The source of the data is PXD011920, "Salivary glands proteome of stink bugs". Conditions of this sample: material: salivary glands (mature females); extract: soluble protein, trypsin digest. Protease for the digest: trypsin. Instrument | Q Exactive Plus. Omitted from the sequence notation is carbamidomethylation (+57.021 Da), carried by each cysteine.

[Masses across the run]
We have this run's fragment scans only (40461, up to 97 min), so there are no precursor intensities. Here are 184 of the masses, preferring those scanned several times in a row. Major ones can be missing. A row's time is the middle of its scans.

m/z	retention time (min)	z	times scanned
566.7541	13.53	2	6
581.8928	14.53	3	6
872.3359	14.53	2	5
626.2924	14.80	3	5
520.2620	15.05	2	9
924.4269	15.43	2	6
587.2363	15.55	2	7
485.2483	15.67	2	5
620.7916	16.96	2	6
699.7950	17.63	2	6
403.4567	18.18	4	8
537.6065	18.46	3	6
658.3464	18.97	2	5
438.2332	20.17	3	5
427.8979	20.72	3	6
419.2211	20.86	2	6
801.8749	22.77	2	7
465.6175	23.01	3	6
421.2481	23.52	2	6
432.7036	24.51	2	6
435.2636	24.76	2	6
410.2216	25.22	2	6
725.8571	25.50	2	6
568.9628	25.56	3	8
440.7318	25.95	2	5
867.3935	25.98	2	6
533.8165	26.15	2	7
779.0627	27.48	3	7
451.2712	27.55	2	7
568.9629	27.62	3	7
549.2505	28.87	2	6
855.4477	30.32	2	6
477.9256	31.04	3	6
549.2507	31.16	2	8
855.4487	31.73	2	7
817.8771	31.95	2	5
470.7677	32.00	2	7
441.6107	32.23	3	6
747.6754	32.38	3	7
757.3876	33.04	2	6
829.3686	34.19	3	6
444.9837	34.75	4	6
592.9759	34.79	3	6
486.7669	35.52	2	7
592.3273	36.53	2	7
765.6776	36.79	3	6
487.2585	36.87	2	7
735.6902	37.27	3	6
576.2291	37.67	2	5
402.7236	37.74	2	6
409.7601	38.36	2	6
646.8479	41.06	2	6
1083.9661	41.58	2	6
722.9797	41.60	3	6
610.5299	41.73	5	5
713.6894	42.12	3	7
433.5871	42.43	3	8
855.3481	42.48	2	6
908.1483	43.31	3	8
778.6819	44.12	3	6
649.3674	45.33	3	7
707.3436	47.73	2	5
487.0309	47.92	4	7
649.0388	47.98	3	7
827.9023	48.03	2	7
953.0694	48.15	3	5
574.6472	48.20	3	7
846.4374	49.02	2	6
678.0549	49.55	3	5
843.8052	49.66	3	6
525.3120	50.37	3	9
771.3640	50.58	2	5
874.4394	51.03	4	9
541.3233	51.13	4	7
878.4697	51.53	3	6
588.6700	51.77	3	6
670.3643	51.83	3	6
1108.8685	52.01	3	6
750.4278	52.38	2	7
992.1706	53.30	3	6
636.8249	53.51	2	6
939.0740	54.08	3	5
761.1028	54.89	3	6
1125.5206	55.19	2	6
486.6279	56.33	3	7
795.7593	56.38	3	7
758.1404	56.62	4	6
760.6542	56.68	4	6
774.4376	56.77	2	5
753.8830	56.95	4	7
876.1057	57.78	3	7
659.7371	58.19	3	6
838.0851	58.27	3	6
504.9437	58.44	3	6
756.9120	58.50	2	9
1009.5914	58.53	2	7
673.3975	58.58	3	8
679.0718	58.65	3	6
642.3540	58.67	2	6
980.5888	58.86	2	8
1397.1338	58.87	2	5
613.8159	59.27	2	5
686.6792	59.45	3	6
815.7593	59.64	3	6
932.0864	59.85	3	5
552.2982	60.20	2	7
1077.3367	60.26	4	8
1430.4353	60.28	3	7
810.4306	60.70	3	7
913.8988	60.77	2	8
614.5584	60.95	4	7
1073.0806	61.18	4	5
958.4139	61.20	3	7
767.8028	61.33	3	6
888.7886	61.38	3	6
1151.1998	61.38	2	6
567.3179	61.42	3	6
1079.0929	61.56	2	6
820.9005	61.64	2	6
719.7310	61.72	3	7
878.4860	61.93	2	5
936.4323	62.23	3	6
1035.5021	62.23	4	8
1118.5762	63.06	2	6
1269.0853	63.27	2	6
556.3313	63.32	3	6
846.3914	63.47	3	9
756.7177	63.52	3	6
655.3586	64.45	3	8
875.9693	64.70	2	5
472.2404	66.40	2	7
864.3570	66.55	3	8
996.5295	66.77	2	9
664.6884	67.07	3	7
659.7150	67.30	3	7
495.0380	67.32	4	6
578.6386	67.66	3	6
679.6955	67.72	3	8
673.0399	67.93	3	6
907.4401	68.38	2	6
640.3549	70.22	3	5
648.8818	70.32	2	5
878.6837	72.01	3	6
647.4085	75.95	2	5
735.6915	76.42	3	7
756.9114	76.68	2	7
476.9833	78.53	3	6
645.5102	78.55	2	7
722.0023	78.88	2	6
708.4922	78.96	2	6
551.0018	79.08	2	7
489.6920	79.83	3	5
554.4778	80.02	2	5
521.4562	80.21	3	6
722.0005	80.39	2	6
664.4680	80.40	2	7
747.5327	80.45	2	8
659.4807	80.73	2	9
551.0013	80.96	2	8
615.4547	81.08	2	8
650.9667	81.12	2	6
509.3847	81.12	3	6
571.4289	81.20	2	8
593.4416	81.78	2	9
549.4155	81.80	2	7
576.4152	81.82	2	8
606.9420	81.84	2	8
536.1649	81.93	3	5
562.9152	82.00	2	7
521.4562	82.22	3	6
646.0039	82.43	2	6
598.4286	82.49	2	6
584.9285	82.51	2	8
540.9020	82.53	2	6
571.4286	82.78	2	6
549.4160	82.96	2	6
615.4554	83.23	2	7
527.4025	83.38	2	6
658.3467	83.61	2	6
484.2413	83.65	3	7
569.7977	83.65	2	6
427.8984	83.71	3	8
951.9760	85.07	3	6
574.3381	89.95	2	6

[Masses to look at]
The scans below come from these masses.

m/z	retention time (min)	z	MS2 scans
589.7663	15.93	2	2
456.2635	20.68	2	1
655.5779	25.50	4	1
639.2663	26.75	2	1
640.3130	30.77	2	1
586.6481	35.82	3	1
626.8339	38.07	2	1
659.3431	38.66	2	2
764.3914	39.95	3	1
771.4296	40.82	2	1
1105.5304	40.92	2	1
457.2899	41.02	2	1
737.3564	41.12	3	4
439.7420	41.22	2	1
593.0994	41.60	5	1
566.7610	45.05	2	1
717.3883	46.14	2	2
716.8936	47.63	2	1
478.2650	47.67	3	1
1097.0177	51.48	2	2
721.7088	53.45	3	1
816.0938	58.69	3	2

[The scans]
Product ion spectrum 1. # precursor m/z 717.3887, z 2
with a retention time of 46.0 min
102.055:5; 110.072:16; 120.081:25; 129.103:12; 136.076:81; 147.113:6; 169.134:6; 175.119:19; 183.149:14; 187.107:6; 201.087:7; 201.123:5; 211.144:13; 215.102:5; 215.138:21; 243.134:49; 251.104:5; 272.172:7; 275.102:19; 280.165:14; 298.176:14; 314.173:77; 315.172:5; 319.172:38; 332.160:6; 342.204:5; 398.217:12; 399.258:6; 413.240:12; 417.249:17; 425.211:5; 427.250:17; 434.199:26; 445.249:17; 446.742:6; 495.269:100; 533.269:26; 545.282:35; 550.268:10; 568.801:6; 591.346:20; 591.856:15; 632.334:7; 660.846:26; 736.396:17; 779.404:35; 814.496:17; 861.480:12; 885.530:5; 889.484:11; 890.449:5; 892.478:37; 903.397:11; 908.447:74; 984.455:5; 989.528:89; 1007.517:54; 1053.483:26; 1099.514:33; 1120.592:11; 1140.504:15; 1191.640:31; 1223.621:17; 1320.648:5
Best hit: IEALVEFVVN(+0.98)GSR (0.99)
Explained peaks:
| m/z | ion |
|---|---|
| 314.173 | b3 |
| 908.447 | y8 |
| 1007.517 | y9 |
| 243.134 | b2 |
| 319.172 | y3 |
| 779.404 | y7 |
| 1191.640 | y11 |
| 660.846 | y12^2+ |
| 533.269 | y5 |
| 434.199 | y4 |
| 120.081 | immonium F |
| 215.138 | a2 |
| 175.119 | y1 |
| 427.250 | b4 |
| 413.240 | internal-EALV |
| 1120.592 | y10 |
| 632.334 | y6 |
| 399.258 | a4 |
| 102.055 | immonium E |
| 342.204 | internal-LVE |
| 890.449 | y8-H2O |

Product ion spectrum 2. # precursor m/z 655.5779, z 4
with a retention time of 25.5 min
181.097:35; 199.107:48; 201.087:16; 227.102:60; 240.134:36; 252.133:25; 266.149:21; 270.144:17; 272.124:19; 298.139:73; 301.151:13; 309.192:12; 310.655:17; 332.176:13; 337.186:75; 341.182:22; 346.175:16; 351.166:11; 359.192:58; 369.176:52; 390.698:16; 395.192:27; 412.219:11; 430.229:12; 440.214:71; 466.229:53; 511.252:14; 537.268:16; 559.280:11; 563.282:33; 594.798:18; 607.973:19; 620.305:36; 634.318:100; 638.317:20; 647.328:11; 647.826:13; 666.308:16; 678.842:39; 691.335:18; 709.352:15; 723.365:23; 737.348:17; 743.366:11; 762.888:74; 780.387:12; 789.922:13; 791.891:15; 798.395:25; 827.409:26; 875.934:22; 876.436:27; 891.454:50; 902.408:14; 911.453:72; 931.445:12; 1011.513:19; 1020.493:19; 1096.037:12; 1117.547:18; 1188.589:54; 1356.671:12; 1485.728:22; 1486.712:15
Best hit: no confident match

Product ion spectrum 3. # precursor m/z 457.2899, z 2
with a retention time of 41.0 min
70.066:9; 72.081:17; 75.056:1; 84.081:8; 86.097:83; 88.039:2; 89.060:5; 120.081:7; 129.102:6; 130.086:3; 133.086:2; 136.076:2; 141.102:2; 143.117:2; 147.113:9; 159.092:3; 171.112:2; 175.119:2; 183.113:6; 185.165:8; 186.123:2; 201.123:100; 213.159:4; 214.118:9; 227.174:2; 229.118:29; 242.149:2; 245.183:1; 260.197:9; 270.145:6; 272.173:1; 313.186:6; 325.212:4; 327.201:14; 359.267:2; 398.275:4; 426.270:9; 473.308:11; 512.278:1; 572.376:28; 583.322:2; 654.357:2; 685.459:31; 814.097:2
Best hit: DLLVNVLK (0.99)
Explained peaks:
| m/z | ion |
|---|---|
| 201.123 | a2 |
| 86.097 | immonium L/I |
| 685.459 | y6 |
| 229.118 | b2 |
| 572.376 | y5 |
| 72.081 | immonium V |
| 327.201 | internal-LVN |
| 473.308 | y4 |
| 147.113 | y1 |
| 260.197 | y2 |
| 426.270 | internal-LVNV |
| 214.118 | internal-VN |
| 185.165 | internal-LV-CO |
| 84.081 | immonium K-NH3 |
| 129.102 | y1-H2O |
| 313.186 | internal-VNV |
| 213.159 | internal-LV |
| 130.086 | y1-NH3 |
| 227.174 | internal-LL |
| 88.039 | a1 |
| 359.267 | y3 |
| 186.123 | internal-VN-CO |

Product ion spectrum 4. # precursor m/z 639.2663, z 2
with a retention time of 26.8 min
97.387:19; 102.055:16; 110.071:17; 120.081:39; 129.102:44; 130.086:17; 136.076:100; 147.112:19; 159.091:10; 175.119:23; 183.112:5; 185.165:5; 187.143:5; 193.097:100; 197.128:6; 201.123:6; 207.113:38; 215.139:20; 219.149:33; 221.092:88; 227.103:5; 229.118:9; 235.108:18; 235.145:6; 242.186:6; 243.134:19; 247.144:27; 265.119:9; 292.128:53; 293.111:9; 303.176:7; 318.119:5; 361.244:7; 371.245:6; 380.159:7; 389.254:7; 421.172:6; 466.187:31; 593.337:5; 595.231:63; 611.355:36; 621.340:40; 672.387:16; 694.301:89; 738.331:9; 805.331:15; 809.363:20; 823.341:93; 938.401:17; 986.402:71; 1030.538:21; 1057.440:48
Best hit: GYAYEVEMCR (0.99)
Explained peaks:
| m/z | ion |
|---|---|
| 193.097 | a2 |
| 136.076 | immonium Y |
| 823.341 | y6 |
| 694.301 | y5 |
| 221.092 | b2 |
| 986.402 | y7 |
| 595.231 | y4 |
| 292.128 | b3 |
| 1057.440 | y8 |
| 207.113 | internal-YA-CO |
| 466.187 | y3 |
| 175.119 | y1 |
| 235.108 | internal-YA |
| 102.055 | immonium E |
| 805.331 | y6-H2O |
| 229.118 | internal-EV |
| 265.119 | internal-YE-CO |
| 293.111 | internal-YE |
| 201.123 | internal-EV-CO |
| 318.119 | y2-NH3 |

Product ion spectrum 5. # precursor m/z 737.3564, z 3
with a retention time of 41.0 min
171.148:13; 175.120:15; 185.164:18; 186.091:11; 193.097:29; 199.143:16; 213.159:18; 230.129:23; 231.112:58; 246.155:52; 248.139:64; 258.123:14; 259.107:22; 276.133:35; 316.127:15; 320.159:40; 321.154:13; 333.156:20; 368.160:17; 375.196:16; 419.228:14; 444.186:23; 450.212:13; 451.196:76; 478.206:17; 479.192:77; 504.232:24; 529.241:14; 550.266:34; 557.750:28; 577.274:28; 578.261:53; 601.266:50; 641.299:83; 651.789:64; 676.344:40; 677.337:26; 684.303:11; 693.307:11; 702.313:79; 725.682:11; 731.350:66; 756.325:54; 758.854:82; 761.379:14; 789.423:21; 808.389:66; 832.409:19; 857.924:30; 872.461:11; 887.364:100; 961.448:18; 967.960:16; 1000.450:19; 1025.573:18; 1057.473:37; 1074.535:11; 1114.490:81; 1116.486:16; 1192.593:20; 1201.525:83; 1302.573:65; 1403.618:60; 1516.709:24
Best hit: QFGYVVLTTSGGIMDHEEAR (0.99)
Explained peaks:
| m/z | ion |
|---|---|
| 887.364 | y7 |
| 641.299 | y5 |
| 1201.525 | y11 |
| 758.854 | y14^2+ |
| 1114.490 | y10 |
| 702.313 | y13^2+ |
| 479.192 | b4-NH3 |
| 731.350 | precursor-H2O^3+ |
| 808.389 | y15^2+ |
| 1302.573 | y12 |
| 651.789 | y12^2+ |
| 248.139 | a2 |
| 1403.618 | y13 |
| 756.325 | y6 |
| 578.261 | b5-NH3 |
| 246.155 | y2 |
| 601.266 | y11^2+ |
| 676.344 | b6-H2O |
| 320.159 | internal-GYV |
| 1057.473 | y9 |
| 276.133 | b2 |
| 857.924 | y16^2+ |
| 577.274 | b5-H2O |
| 557.750 | y10^2+ |
| 1516.709 | y14 |
| 444.186 | y7^2+ |
| 259.107 | b2-NH3 |
| 789.423 | b7-H2O |
| 333.156 | b3 |
| 1192.593 | b12-H2O |
| 1000.450 | y8 |
| 185.164 | internal-VL-CO |
| 213.159 | internal-VL |
| 368.160 | internal-FGY |
| 478.206 | b4-H2O |
| 375.196 | y3 |
| 967.960 | y18^2+ |
| 199.143 | internal-VV |
| 316.127 | b3-NH3 |
| 175.120 | y1 |
| 258.123 | b2-H2O |
| 419.228 | internal-GYVV |
| 529.241 | y9^2+ |
| 321.154 | y5^2+ |
| 171.148 | internal-VV-CO |
| 693.307 | y13-H2O^2+ |
Probable second peptide in the scan: ALTRPTQVSAILEATDLQER, 3+, precursor 738.07. Ions: y6 761.379, y7 832.409, b10 1025.573, y9 1074.535

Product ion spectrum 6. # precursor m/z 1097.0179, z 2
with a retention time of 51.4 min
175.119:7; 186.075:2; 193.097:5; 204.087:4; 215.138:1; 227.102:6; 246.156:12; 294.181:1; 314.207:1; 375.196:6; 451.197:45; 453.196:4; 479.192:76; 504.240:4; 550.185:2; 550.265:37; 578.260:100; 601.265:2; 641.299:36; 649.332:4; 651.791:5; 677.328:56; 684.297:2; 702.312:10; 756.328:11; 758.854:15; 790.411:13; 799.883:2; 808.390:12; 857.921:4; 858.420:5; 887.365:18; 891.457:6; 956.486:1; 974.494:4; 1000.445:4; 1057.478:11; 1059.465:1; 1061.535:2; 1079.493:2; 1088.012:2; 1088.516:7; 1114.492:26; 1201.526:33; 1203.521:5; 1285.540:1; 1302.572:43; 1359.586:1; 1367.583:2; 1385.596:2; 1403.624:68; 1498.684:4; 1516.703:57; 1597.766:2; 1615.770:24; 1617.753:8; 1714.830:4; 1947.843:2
Compared with scan 5, this peptide measures about 17.03 Da lighter. The peaks in common include scan 5's y12, y12^2+, y13, y13^2+, y14, y14^2+, y15^2+ and y16^2+.
Best hit: (-17.03)-QFGYVVLTTSGGIMDHEEAR (0.99)
Explained peaks:
| m/z | ion |
|---|---|
| 578.260 | b5 |
| 479.192 | b4 |
| 1403.624 | y13 |
| 1516.703 | y14 |
| 677.328 | b6 |
| 451.197 | a4 |
| 1302.572 | y12 |
| 550.265 | a5 |
| 641.299 | y5 |
| 1201.526 | y11 |
| 1114.492 | y10 |
| 1615.770 | y15 |
| 887.365 | y7 |
| 758.854 | y14^2+ |
| 790.411 | b7 |
| 808.390 | y15^2+ |
| 246.156 | y2 |
| 756.328 | y6 |
| 1057.478 | y9 |
| 702.312 | y13^2+ |
| 175.119 | y1 |
| 375.196 | y3 |
| 891.457 | b8 |
| 858.420 | y16^2+ M+1 |
| 651.791 | y12^2+ |
| 1714.830 | y16 |
| 649.332 | a6 |
| 974.494 | b9-H2O |
| 1498.684 | y14-H2O |
| 857.921 | y16^2+ |
| 504.240 | y4 |
| 1000.445 | y8 |
| 1597.766 | y15-H2O |
| 601.265 | y11^2+ |
| 1088.012 | precursor-H2O^2+ |
| 799.883 | y15-NH3^2+ |
| 1061.535 | b10-H2O |
| 215.138 | internal-LT |
| 1285.540 | y12-NH3 |
| 314.207 | internal-VLT |

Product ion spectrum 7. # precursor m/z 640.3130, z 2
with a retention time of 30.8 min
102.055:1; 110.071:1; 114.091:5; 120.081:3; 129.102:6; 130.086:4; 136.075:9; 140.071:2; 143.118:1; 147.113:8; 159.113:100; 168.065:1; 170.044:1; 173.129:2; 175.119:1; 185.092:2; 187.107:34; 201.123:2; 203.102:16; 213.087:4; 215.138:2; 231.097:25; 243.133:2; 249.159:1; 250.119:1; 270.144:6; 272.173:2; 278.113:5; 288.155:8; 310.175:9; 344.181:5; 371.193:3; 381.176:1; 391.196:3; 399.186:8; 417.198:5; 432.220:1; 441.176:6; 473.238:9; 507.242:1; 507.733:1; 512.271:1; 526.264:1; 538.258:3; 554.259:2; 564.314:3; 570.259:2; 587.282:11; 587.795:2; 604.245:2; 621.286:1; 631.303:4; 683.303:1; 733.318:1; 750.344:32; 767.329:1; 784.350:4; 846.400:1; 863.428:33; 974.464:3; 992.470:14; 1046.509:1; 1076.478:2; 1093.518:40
Best hit: SVTEIYNYYK (0.99)
Explained peaks:
| m/z | ion |
|---|---|
| 159.113 | a2 |
| 1093.518 | y8 |
| 187.107 | b2 |
| 863.428 | y6 |
| 750.344 | y5 |
| 231.097 | internal-TE |
| 203.102 | internal-TE-CO |
| 992.470 | y7 |
| 587.282 | y4 |
| 473.238 | y3 |
| 136.075 | immonium Y |
| 310.175 | y2 |
| 399.186 | b4-H2O |
| 147.113 | y1 |
| 288.155 | b3 |
| 129.102 | y1-H2O |
| 441.176 | internal-YNY |
| 270.144 | b3-H2O |
| 278.113 | internal-YN |
| 417.198 | b4 |
| 344.181 | internal-TEI |
| 213.087 | internal-TE-H2O |
| 631.303 | precursor-H2O^2+ |
| 130.086 | y1-NH3 |
| 974.464 | y7-H2O |
| 391.196 | internal-IYN |
| 538.258 | y8-H2O^2+ |
| 201.123 | internal-VT |
| 554.259 | internal-IYNY |
| 570.259 | y4-NH3 |
| 243.133 | internal-EI |
| 173.129 | internal-VT-CO |
| 215.138 | internal-EI-CO |
| 587.795 | y9-H2O^2+ |
| 432.220 | y6^2+ |
| 512.271 | b5-H2O |
| 102.055 | immonium E |
| 733.318 | y5-NH3 |
| 250.119 | internal-YN-CO |
| 507.242 | internal-TEIY |
| 846.400 | y6-NH3 |

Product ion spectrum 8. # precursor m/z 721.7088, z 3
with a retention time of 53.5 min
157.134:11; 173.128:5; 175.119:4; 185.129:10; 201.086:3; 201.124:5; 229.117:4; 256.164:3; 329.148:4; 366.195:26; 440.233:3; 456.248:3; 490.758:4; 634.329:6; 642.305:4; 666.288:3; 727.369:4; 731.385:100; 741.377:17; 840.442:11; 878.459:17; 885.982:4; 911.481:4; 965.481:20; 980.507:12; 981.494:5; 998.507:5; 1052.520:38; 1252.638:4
Best hit: ALAEQEVVASISSFPSCIVR (0.99)
Explained peaks:
| m/z | ion |
|---|---|
| 731.385 | y6 |
| 1052.520 | y9 |
| 366.195 | y6^2+ |
| 965.481 | y8 |
| 878.459 | y7 |
| 741.377 | b7 |
| 980.507 | b10-H2O |
| 840.442 | b8 |
| 157.134 | a2 |
| 185.129 | b2 |
| 634.329 | y5 |
| 173.128 | internal-SI-CO |
| 998.507 | b10 |
| 981.494 | b10-NH3 |
| 201.124 | internal-SI |
| 1252.638 | y11 |
| 642.305 | b6 |
| 175.119 | y1 |
| 911.481 | b9 |
| 229.117 | internal-EV |
| 256.164 | b3 |
| 201.086 | internal-AE |

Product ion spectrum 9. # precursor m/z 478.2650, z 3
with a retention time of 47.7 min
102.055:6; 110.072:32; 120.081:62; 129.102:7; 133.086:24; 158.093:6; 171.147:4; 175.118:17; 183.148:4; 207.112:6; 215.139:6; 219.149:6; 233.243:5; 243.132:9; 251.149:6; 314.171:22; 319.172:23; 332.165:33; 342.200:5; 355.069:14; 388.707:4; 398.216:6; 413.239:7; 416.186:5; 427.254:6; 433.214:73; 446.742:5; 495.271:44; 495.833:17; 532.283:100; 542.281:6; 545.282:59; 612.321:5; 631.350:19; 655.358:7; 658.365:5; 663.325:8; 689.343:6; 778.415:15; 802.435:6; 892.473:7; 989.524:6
Against scan 1, this peptide measures about 0.99 Da lighter. The peaks in common include scan 1's b2, b3, b4, y1 and y3. Moved by the same mass: that scan's y4 to 433.214, y5 to 532.283, y6 to 631.350, y7 to 778.415.
Best hit: IEALVEFVVNGSR (0.99)
Explained peaks:
| m/z | ion |
|---|---|
| 532.283 | y5 |
| 433.214 | y4 |
| 120.081 | immonium F |
| 319.172 | y3 |
| 314.171 | b3 |
| 631.350 | y6 |
| 175.118 | y1 |
| 778.415 | y7 |
| 243.132 | b2 |
| 413.239 | internal-EALV |
| 655.358 | b6 |
| 802.435 | b7 |
| 158.093 | y1-NH3 |
| 215.139 | a2 |
| 102.055 | immonium E |
| 427.254 | b4 |
| 342.200 | internal-LVE |
| 416.186 | y4-NH3 |

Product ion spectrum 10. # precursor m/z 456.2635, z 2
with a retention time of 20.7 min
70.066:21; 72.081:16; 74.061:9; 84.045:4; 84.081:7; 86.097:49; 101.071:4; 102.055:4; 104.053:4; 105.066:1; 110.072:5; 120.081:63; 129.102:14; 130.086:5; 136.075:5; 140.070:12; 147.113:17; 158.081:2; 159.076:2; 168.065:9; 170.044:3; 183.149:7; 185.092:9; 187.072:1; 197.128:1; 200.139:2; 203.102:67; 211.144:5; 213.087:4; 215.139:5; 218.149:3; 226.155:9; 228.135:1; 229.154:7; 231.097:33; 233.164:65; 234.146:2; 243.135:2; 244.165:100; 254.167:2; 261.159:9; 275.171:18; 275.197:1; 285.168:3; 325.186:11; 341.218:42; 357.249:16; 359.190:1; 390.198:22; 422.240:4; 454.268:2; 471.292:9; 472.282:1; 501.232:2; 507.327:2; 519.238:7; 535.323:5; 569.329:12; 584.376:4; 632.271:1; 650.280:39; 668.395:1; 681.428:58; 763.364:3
Best hit: TEPLNPIK (0.85) / TEPLNIPK (0.10)
The order of two neighbouring residues is in doubt.
Explained peaks (first sequence):
| m/z | ion |
|---|---|
| 203.102 | a2 |
| 681.428 | y6 |
| 86.097 | immonium L/I |
| 341.218 | y6^2+ |
| 231.097 | b2 |
| 70.066 | immonium P |
| 147.113 | y1 |
| 357.249 | y3 |
| 129.102 | y1-H2O |
| 325.186 | internal-PLN |
| 74.061 | a1 |
| 471.292 | y4 |
| 84.081 | immonium K-NH3 |
| 535.323 | internal-PLNPI |
| 130.086 | y1-NH3 |
| 422.240 | internal-PLNP |
| 584.376 | y5 |
| 213.087 | b2-H2O |
| 84.045 | immonium E-H2O |
| 102.055 | immonium E |
| 454.268 | y4-NH3 |

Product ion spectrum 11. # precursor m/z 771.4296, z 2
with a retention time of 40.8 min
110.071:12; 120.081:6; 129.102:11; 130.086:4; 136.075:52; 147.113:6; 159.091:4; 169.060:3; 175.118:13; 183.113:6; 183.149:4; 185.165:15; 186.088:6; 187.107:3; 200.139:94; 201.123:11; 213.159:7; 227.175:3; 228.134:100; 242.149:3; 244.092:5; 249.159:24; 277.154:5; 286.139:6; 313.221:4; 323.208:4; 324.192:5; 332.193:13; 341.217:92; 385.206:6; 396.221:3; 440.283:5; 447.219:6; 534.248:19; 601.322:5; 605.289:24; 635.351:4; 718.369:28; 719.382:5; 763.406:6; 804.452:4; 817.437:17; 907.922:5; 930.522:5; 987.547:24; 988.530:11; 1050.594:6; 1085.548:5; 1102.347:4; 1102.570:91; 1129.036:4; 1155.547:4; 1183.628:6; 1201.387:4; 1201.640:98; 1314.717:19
Best hit: NLIVN(+0.98)GLVLASDGQK (0.98)
Explained peaks:
| m/z | ion |
|---|---|
| 228.134 | b2 |
| 1201.640 | y12 |
| 200.139 | a2 |
| 341.217 | b3 |
| 1102.570 | y11 |
| 718.369 | y7 |
| 605.289 | y6 |
| 987.547 | y10 |
| 534.248 | y5 |
| 1314.717 | y13 |
| 817.437 | y8 |
| 185.165 | internal-IV-CO |
| 332.193 | y3 |
| 129.102 | y1-H2O |
| 213.159 | internal-IV |
| 385.206 | internal-IVN(+0.98)G |
| 147.113 | y1 |
| 286.139 | internal-N(+0.98)GL |
| 186.088 | internal-GQ |
| 447.219 | y4 |
| 1183.628 | y12-H2O |
| 440.283 | b4 |
| 1085.548 | y11-NH3 |
| 930.522 | y9 |
| 324.192 | b3-NH3 |
| 601.322 | y12^2+ |
| 130.086 | y1-NH3 |
| 323.208 | b3-H2O |
| 313.221 | a3 |
| 227.175 | internal-LI |

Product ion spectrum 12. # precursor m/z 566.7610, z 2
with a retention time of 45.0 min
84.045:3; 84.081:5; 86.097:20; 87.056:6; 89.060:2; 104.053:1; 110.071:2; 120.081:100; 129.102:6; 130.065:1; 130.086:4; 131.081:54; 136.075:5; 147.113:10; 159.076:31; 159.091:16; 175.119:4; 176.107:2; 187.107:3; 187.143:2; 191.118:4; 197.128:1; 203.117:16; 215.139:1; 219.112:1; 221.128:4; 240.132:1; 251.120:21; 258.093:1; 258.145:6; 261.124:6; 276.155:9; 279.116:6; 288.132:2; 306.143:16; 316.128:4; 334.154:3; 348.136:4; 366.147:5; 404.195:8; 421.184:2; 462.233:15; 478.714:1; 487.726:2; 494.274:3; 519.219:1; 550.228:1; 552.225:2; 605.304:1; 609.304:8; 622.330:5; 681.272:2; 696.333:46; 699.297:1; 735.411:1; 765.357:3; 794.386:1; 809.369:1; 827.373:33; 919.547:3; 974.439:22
Best hit: SAFMSFWEK (0.99)
Explained peaks:
| m/z | ion |
|---|---|
| 120.081 | immonium F |
| 131.081 | a2 |
| 696.333 | y5 |
| 827.373 | y6 |
| 159.076 | b2 |
| 974.439 | y7 |
| 251.120 | internal-FM-CO |
| 306.143 | b3 |
| 159.091 | immonium W |
| 462.233 | y3 |
| 147.113 | y1 |
| 276.155 | y2 |
| 609.304 | y4 |
| 258.145 | y2-H2O |
| 129.102 | y1-H2O |
| 279.116 | internal-FM |
| 84.081 | immonium K-NH3 |
| 366.147 | internal-FMS |
| 130.086 | y1-NH3 |
| 191.118 | internal-AF-CO |
| 316.128 | internal-WE |
| 348.136 | internal-FMS-H2O |
| 334.154 | internal-FW |
| 84.045 | immonium E-H2O |
| 421.184 | internal-SFW |
| 487.726 | y7^2+ |
| 552.225 | internal-MSFW |
| 288.132 | b3-H2O |
| 104.053 | immonium M |
| 219.112 | internal-AF |
| 809.369 | y6-H2O |
| 550.228 | internal-SFWE |
| 478.714 | y7-H2O^2+ |

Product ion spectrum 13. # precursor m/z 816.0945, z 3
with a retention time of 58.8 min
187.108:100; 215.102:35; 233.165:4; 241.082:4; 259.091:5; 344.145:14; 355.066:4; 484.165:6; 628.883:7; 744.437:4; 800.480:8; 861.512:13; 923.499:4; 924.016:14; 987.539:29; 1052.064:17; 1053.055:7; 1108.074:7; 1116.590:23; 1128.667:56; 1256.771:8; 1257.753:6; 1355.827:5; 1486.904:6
Best hit: no confident match

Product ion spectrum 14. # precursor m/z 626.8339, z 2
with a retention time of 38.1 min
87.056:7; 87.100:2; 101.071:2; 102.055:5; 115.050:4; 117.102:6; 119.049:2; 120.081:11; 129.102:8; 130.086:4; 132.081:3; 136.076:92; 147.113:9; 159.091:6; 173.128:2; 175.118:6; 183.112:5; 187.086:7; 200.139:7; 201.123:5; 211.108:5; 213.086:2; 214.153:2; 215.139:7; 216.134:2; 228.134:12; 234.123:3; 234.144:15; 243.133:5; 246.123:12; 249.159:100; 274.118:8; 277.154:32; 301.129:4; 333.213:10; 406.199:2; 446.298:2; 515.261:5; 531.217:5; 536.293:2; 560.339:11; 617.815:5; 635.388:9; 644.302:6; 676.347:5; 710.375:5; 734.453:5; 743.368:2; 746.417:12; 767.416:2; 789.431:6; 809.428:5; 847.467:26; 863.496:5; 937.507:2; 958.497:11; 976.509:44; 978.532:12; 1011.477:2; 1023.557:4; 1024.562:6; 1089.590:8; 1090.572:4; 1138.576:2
Best hit: YLETWNLVSK (0.99)
Explained peaks:
| m/z | ion |
|---|---|
| 249.159 | a2 |
| 136.076 | immonium Y |
| 976.509 | y8 |
| 277.154 | b2 |
| 847.467 | y7 |
| 234.144 | y2 |
| 228.134 | internal-NL |
| 746.417 | y6 |
| 560.339 | y5 |
| 958.497 | y8-H2O |
| 333.213 | y3 |
| 147.113 | y1 |
| 1089.590 | y9 |
| 129.102 | y1-H2O |
| 200.139 | internal-NL-CO |
| 87.056 | immonium N |
| 215.139 | internal-LE-CO |
| 159.091 | immonium W |
| 515.261 | internal-TWNL |
| 243.133 | internal-LE |
| 531.217 | internal-ETWN |
| 102.055 | immonium E |
| 130.086 | y1-NH3 |
| 301.129 | internal-WN |
| 406.199 | b3 |
| 536.293 | y9-H2O^2+ |
| 216.134 | y2-H2O |
| 446.298 | y4 |

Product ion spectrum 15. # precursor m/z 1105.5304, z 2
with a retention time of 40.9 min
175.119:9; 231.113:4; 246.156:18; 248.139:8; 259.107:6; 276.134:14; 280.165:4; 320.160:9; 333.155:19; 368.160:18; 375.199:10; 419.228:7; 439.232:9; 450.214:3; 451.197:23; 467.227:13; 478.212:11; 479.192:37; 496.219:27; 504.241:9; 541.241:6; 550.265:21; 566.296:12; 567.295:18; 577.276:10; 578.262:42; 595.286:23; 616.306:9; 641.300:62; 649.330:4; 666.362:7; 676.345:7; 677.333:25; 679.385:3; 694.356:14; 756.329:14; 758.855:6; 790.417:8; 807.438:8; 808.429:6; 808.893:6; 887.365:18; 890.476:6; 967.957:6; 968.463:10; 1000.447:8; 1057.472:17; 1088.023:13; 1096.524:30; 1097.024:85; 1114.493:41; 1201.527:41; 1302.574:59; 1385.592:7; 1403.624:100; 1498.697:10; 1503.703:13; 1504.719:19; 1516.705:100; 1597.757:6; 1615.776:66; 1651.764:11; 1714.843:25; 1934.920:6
The same neutral mass as scan 5, at another charge and at about the same time. The peaks in common include that scan's y8, y9, y10, y11, y12, y13, y14 and y14^2+.
Best hit: QFGYVVLTTSGGIMDHEEAR (0.99)
Explained peaks:
| m/z | ion |
|---|---|
| 1516.705 | y14 |
| 1403.624 | y13 |
| 1097.024 | precursor-NH3^2+ |
| 1615.776 | y15 |
| 641.300 | y5 |
| 1302.574 | y12 |
| 578.262 | b5-NH3 |
| 1201.527 | y11 |
| 1114.493 | y10 |
| 479.192 | b4-NH3 |
| 1096.524 | precursor-H2O^2+ |
| 496.219 | b4 |
| 1714.843 | y16 |
| 677.333 | b6-NH3 |
| 595.286 | b5 |
| 333.155 | b3 |
| 246.156 | y2 |
| 368.160 | internal-FGY |
| 567.295 | a5 |
| 887.365 | y7 |
| 1057.472 | y9 |
| 276.134 | b2 |
| 694.356 | b6 |
| 756.329 | y6 |
| 467.227 | internal-FGYV |
| 478.212 | b4-H2O |
| 1498.697 | y14-H2O |
| 577.276 | b5-H2O |
| 375.199 | y3 |
| 175.119 | y1 |
| 504.241 | y4 |
| 320.160 | internal-GYV |
| 807.438 | b7 |
| 248.139 | a2 |
| 1000.447 | y8 |
| 790.417 | b7-NH3 |
| 419.228 | internal-GYVV |
| 666.362 | a6 |
| 676.345 | b6-H2O |
| 259.107 | b2-NH3 |
| 1934.920 | y18 |
| 890.476 | b8-H2O |
| 1597.757 | y15-H2O |
| 758.855 | y14^2+ |

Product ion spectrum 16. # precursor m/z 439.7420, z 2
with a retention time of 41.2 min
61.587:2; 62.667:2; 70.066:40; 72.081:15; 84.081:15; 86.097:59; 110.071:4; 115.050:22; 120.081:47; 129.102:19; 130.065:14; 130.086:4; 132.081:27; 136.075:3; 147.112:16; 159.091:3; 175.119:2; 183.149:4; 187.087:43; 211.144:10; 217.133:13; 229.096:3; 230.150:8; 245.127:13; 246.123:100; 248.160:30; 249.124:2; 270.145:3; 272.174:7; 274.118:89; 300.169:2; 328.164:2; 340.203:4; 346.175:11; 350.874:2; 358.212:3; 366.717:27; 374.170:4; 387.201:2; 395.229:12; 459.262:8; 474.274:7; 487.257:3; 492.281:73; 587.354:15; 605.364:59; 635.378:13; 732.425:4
Best hit: SWLPFTK (0.98)
Explained peaks:
| m/z | ion |
|---|---|
| 246.123 | a2 |
| 274.118 | b2 |
| 492.281 | y4 |
| 86.097 | immonium L/I |
| 605.364 | y5 |
| 120.081 | immonium F |
| 70.066 | immonium P |
| 248.160 | y2 |
| 129.102 | y1-H2O |
| 147.112 | y1 |
| 84.081 | immonium K-NH3 |
| 587.354 | y5-H2O |
| 217.133 | internal-PF-CO |
| 245.127 | internal-PF |
| 395.229 | y3 |
| 346.175 | internal-PFT |
| 211.144 | internal-LP |
| 459.262 | internal-LPFT |
| 230.150 | y2-H2O |
| 272.174 | internal-WL-CO |
| 474.274 | y4-H2O |
| 183.149 | internal-LP-CO |
| 130.086 | y1-NH3 |
| 358.212 | internal-LPF |
| 159.091 | immonium W |
| 300.169 | internal-WL |
| 387.201 | b3 |
| 249.124 | internal-FT |
| 328.164 | internal-PFT-H2O |

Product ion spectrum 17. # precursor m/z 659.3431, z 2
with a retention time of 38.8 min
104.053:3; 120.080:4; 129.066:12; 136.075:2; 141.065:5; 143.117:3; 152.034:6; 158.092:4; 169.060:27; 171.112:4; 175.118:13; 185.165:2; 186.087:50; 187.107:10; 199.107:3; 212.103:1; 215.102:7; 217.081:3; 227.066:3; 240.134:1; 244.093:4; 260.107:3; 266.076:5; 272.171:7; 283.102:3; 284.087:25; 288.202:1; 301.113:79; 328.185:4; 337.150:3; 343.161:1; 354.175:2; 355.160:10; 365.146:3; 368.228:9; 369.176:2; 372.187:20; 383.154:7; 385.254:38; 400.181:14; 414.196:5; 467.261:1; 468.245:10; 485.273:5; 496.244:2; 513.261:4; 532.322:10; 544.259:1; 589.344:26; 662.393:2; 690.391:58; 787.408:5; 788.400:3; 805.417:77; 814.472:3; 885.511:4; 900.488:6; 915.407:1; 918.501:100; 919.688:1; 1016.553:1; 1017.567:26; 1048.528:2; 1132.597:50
Best hit: GQDVLDTGFPIR (0.99)
Explained peaks:
| m/z | ion |
|---|---|
| 918.501 | y8 |
| 301.113 | b3 |
| 805.417 | y7 |
| 690.391 | y6 |
| 1132.597 | y10 |
| 186.087 | b2 |
| 385.254 | y3 |
| 169.060 | b2-NH3 |
| 1017.567 | y9 |
| 589.344 | y5 |
| 284.087 | b3-NH3 |
| 372.187 | a4 |
| 400.181 | b4 |
| 175.118 | y1 |
| 187.107 | internal-DV-CO |
| 532.322 | y4 |
| 368.228 | y3-NH3 |
| 215.102 | internal-DV |
| 383.154 | b4-NH3 |
| 900.488 | y8-H2O |
| 485.273 | a5 |
| 787.408 | y7-H2O |
| 120.080 | immonium F |
| 158.092 | a2 |
| 513.261 | b5 |
| 328.185 | internal-DVL |
| 244.093 | internal-QD |
| 283.102 | b3-H2O |
| 217.081 | internal-DT |
| 496.244 | b5-NH3 |
| 288.202 | y2 |
| 343.161 | internal-QDV |

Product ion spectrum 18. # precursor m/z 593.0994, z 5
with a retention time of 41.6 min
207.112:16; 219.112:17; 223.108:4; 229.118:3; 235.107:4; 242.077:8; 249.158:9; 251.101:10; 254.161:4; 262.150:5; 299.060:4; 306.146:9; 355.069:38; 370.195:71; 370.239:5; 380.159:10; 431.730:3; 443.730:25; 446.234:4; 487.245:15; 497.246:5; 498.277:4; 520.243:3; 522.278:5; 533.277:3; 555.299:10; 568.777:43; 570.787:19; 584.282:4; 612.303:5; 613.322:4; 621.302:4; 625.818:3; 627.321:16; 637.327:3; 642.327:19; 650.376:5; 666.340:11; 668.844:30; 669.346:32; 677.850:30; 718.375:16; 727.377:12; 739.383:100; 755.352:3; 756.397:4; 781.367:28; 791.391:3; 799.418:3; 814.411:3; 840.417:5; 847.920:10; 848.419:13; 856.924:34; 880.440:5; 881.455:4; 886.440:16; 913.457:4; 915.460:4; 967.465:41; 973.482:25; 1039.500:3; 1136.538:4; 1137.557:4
Best hit: RPPGNKPDMFLTVGSDIYSFPSGHVSR (0.99)
Explained peaks:
| m/z | ion |
|---|---|
| 739.383 | y7 |
| 370.195 | y7^2+ |
| 568.777 | y10^2+ |
| 856.924 | b16^2+ |
| 669.346 | b12-H2O^2+ M+1 |
| 677.850 | b12^2+ |
| 668.844 | b12-H2O^2+ |
| 443.730 | y8^2+ |
| 973.482 | y9 |
| 570.787 | b10^2+ |
| 642.327 | y6 |
| 718.375 | b13-H2O^2+ |
| 627.321 | b11^2+ |
| 207.112 | internal-SF-CO |
| 886.440 | y8 |
| 487.245 | y9^2+ |
| 848.419 | b16-NH3^2+ |
| 727.377 | b13^2+ |
| 847.920 | b16-H2O^2+ |
| 555.299 | y5 |
| 251.101 | internal-YS |
| 262.150 | y2 |
| 497.246 | b9^2+ |
| 522.278 | b5 |
| 650.376 | b6 |
| 1136.538 | y10 |
| 254.161 | b2 |
| 235.107 | internal-SF |
| 498.277 | y4 |
| 913.457 | b17^2+ |
| 223.108 | internal-YS-CO |
| 799.418 | b15^2+ |
| 533.277 | b15^3+ |
| 431.730 | b8^2+ |
| 229.118 | internal-DI |

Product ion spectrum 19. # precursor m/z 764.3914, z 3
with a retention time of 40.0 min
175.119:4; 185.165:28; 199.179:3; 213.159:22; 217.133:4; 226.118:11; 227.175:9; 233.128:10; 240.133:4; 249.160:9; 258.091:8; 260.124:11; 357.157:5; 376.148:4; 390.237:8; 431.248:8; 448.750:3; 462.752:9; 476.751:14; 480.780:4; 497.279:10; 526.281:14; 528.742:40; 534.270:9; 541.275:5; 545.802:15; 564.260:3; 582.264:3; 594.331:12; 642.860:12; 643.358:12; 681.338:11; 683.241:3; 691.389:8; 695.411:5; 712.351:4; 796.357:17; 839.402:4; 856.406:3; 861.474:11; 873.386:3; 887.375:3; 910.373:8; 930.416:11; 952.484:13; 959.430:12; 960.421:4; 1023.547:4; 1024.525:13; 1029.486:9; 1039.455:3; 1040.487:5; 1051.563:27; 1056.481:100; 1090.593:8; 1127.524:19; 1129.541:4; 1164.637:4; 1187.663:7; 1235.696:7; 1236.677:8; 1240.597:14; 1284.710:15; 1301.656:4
Best hit: LVEKPQPCVLAPYDFCNIK (0.99)
Explained peaks:
| m/z | ion |
|---|---|
| 1056.481 | y8 |
| 528.742 | y8^2+ |
| 185.165 | a2 |
| 1051.563 | b9 |
| 213.159 | b2 |
| 1127.524 | y9 |
| 796.357 | y6 |
| 526.281 | b9^2+ |
| 476.751 | b8^2+ |
| 1240.597 | y10 |
| 952.484 | b8 |
| 959.430 | y7 |
| 681.338 | y5 |
| 226.118 | internal-PQ |
| 534.270 | y4 |
| 258.091 | internal-PC |
| 1235.696 | b11 |
| 357.157 | internal-PCV |
| 695.411 | b6 |
| 376.148 | internal-PYD |
| 1164.637 | b10 |
| 564.260 | y9^2+ |
| 1039.455 | y8-NH3 |

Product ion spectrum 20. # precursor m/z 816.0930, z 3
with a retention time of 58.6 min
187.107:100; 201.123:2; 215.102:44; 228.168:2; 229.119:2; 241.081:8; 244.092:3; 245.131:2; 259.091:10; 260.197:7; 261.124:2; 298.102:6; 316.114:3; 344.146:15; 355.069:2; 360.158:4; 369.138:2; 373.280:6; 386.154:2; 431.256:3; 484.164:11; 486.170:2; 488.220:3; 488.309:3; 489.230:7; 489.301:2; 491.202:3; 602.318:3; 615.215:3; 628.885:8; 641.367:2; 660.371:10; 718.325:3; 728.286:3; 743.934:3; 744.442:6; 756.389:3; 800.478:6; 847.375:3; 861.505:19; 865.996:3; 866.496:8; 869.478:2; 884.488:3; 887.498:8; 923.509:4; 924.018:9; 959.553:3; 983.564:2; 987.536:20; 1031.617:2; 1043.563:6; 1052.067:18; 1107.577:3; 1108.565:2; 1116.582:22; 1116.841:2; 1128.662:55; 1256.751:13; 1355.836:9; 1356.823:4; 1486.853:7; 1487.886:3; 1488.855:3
Best hit: unassigned

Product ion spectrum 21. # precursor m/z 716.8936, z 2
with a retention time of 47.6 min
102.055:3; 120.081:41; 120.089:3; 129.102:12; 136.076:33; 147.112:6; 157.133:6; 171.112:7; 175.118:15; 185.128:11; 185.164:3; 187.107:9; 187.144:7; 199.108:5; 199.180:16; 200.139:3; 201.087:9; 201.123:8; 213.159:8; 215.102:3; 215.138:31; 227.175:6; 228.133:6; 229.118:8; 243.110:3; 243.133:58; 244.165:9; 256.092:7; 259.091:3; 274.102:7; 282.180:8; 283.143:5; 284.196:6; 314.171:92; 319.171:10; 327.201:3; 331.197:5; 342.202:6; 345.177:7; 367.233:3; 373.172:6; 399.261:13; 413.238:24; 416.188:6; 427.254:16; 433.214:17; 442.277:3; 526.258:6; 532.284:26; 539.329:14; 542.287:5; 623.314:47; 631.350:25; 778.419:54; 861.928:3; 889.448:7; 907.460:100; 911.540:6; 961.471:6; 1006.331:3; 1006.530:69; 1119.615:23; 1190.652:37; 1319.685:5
The same neutral mass as scan 9, in a different charge state and at about the same time. Shared peaks include that scan's b3, b4, y1, y3, y4, y5, y6 and y7.
Best hit: IEALVEFVVNGSR (0.99)
Explained peaks:
| m/z | ion |
|---|---|
| 907.460 | y8 |
| 314.171 | b3 |
| 1006.530 | y9 |
| 243.133 | b2 |
| 778.419 | y7 |
| 120.081 | immonium F |
| 1190.652 | y11 |
| 215.138 | a2 |
| 532.284 | y5 |
| 631.350 | y6 |
| 413.238 | internal-EALV |
| 1119.615 | y10 |
| 433.214 | y4 |
| 427.254 | b4 |
| 175.118 | y1 |
| 399.261 | a4 |
| 185.128 | internal-AL |
| 319.171 | y3 |
| 201.087 | internal-EA |
| 229.118 | internal-VE |
| 201.123 | internal-VE-CO |
| 213.159 | internal-LV |
| 889.448 | y8-H2O |
| 342.202 | internal-LVE |
| 284.196 | internal-ALV |
| 157.133 | internal-AL-CO |
| 416.188 | y4-NH3 |
| 1319.685 | y12 |
| 185.164 | internal-LV-CO |
| 102.055 | immonium E |

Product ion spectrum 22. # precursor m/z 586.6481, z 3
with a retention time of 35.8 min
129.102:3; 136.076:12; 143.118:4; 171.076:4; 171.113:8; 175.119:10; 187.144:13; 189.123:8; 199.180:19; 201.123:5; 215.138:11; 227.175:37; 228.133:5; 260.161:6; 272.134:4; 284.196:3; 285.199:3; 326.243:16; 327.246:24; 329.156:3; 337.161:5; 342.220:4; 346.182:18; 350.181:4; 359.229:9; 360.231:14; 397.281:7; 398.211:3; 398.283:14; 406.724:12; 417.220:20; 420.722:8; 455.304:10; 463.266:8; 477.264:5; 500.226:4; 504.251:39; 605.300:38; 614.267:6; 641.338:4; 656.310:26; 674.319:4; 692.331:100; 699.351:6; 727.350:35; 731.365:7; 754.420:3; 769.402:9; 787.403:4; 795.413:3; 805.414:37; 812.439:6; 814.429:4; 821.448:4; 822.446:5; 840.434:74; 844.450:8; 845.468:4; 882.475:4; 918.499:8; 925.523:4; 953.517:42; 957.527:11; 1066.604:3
Best hit: AQHYGGLLLLSTSAGNR (0.99)
Explained peaks:
| m/z | ion |
|---|---|
| 692.331 | y7 |
| 840.434 | b8 |
| 953.517 | b9 |
| 504.251 | y5 |
| 605.300 | y6 |
| 227.175 | internal-LL |
| 805.414 | y8 |
| 727.350 | b7 |
| 417.220 | y4 |
| 199.180 | internal-LL-CO |
| 346.182 | y3 |
| 136.076 | immonium Y |
| 175.119 | y1 |
| 420.722 | b8^2+ |
| 918.499 | y9 |
| 171.113 | internal-GL |
| 397.281 | internal-GLLL |
| 699.351 | a7 |
| 614.267 | b6 |
| 812.439 | a8 |
| 337.161 | b3 |
| 477.264 | b9^2+ |
| 201.123 | internal-LS |
| 228.133 | internal-GGL |
| 674.319 | y7-H2O |
| 925.523 | a9 |
| 787.403 | y8-H2O |
| 143.118 | internal-GL-CO |
| 500.226 | b4 |
| 272.134 | y2-NH3 |
| 1066.604 | b10 |
| 329.156 | y3-NH3 |
| 284.196 | internal-GLL |

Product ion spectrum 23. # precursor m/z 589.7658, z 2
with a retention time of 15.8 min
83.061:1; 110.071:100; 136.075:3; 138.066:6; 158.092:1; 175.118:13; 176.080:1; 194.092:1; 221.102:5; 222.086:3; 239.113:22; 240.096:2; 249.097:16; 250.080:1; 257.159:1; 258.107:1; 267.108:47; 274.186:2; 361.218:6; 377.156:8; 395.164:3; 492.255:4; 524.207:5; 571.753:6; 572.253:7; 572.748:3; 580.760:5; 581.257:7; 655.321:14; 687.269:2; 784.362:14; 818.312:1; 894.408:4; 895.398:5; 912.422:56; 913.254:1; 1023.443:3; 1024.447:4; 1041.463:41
Best hit: HEQEYMSVR (0.99)
Explained peaks:
| m/z | ion |
|---|---|
| 110.071 | immonium H |
| 912.422 | y7 |
| 267.108 | b2 |
| 1041.463 | y8 |
| 239.113 | a2 |
| 249.097 | b2-H2O |
| 784.362 | y6 |
| 655.321 | y5 |
| 175.118 | y1 |
| 377.156 | b3-H2O |
| 581.257 | precursor-NH3^2+ |
| 361.218 | y3 |
| 895.398 | y7-NH3 |
| 580.760 | precursor-H2O^2+ |
| 524.207 | b4 |
| 492.255 | y4 |
| 894.408 | y7-H2O |
| 395.164 | b3 |
| 136.075 | immonium Y |
| 687.269 | b5 |
| 274.186 | y2 |
| 240.096 | internal-EQ-H2O |
| 257.159 | y2-NH3 |
| 158.092 | y1-NH3 |
| 818.312 | b6 |
| 258.107 | internal-EQ |

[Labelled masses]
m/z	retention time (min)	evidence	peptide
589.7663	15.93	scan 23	HEQEYMSVR
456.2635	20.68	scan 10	TEPLNPIK
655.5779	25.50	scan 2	unknown
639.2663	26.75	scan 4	GYAYEVEMCR
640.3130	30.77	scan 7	SVTEIYNYYK
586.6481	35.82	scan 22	AQHYGGLLLLSTSAGNR
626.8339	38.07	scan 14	YLETWNLVSK
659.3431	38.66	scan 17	GQDVLDTGFPIR
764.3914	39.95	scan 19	LVEKPQPCVLAPYDFCNIK
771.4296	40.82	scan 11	NLIVN(+0.98)GLVLASDGQK
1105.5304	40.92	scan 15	QFGYVVLTTSGGIMDHEEAR
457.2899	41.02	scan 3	DLLVNVLK
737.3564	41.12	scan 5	QFGYVVLTTSGGIMDHEEAR
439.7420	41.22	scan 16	SWLPFTK
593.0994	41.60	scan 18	RPPGNKPDMFLTVGSDIYSFPSGHVSR
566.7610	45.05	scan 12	SAFMSFWEK
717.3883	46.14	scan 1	IEALVEFVVN(+0.98)GSR
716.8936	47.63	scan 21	IEALVEFVVNGSR
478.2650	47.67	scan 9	IEALVEFVVNGSR
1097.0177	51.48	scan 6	(-17.03)-QFGYVVLTTSGGIMDHEEAR
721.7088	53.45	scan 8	ALAEQEVVASISSFPSCIVR
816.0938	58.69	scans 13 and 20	unknown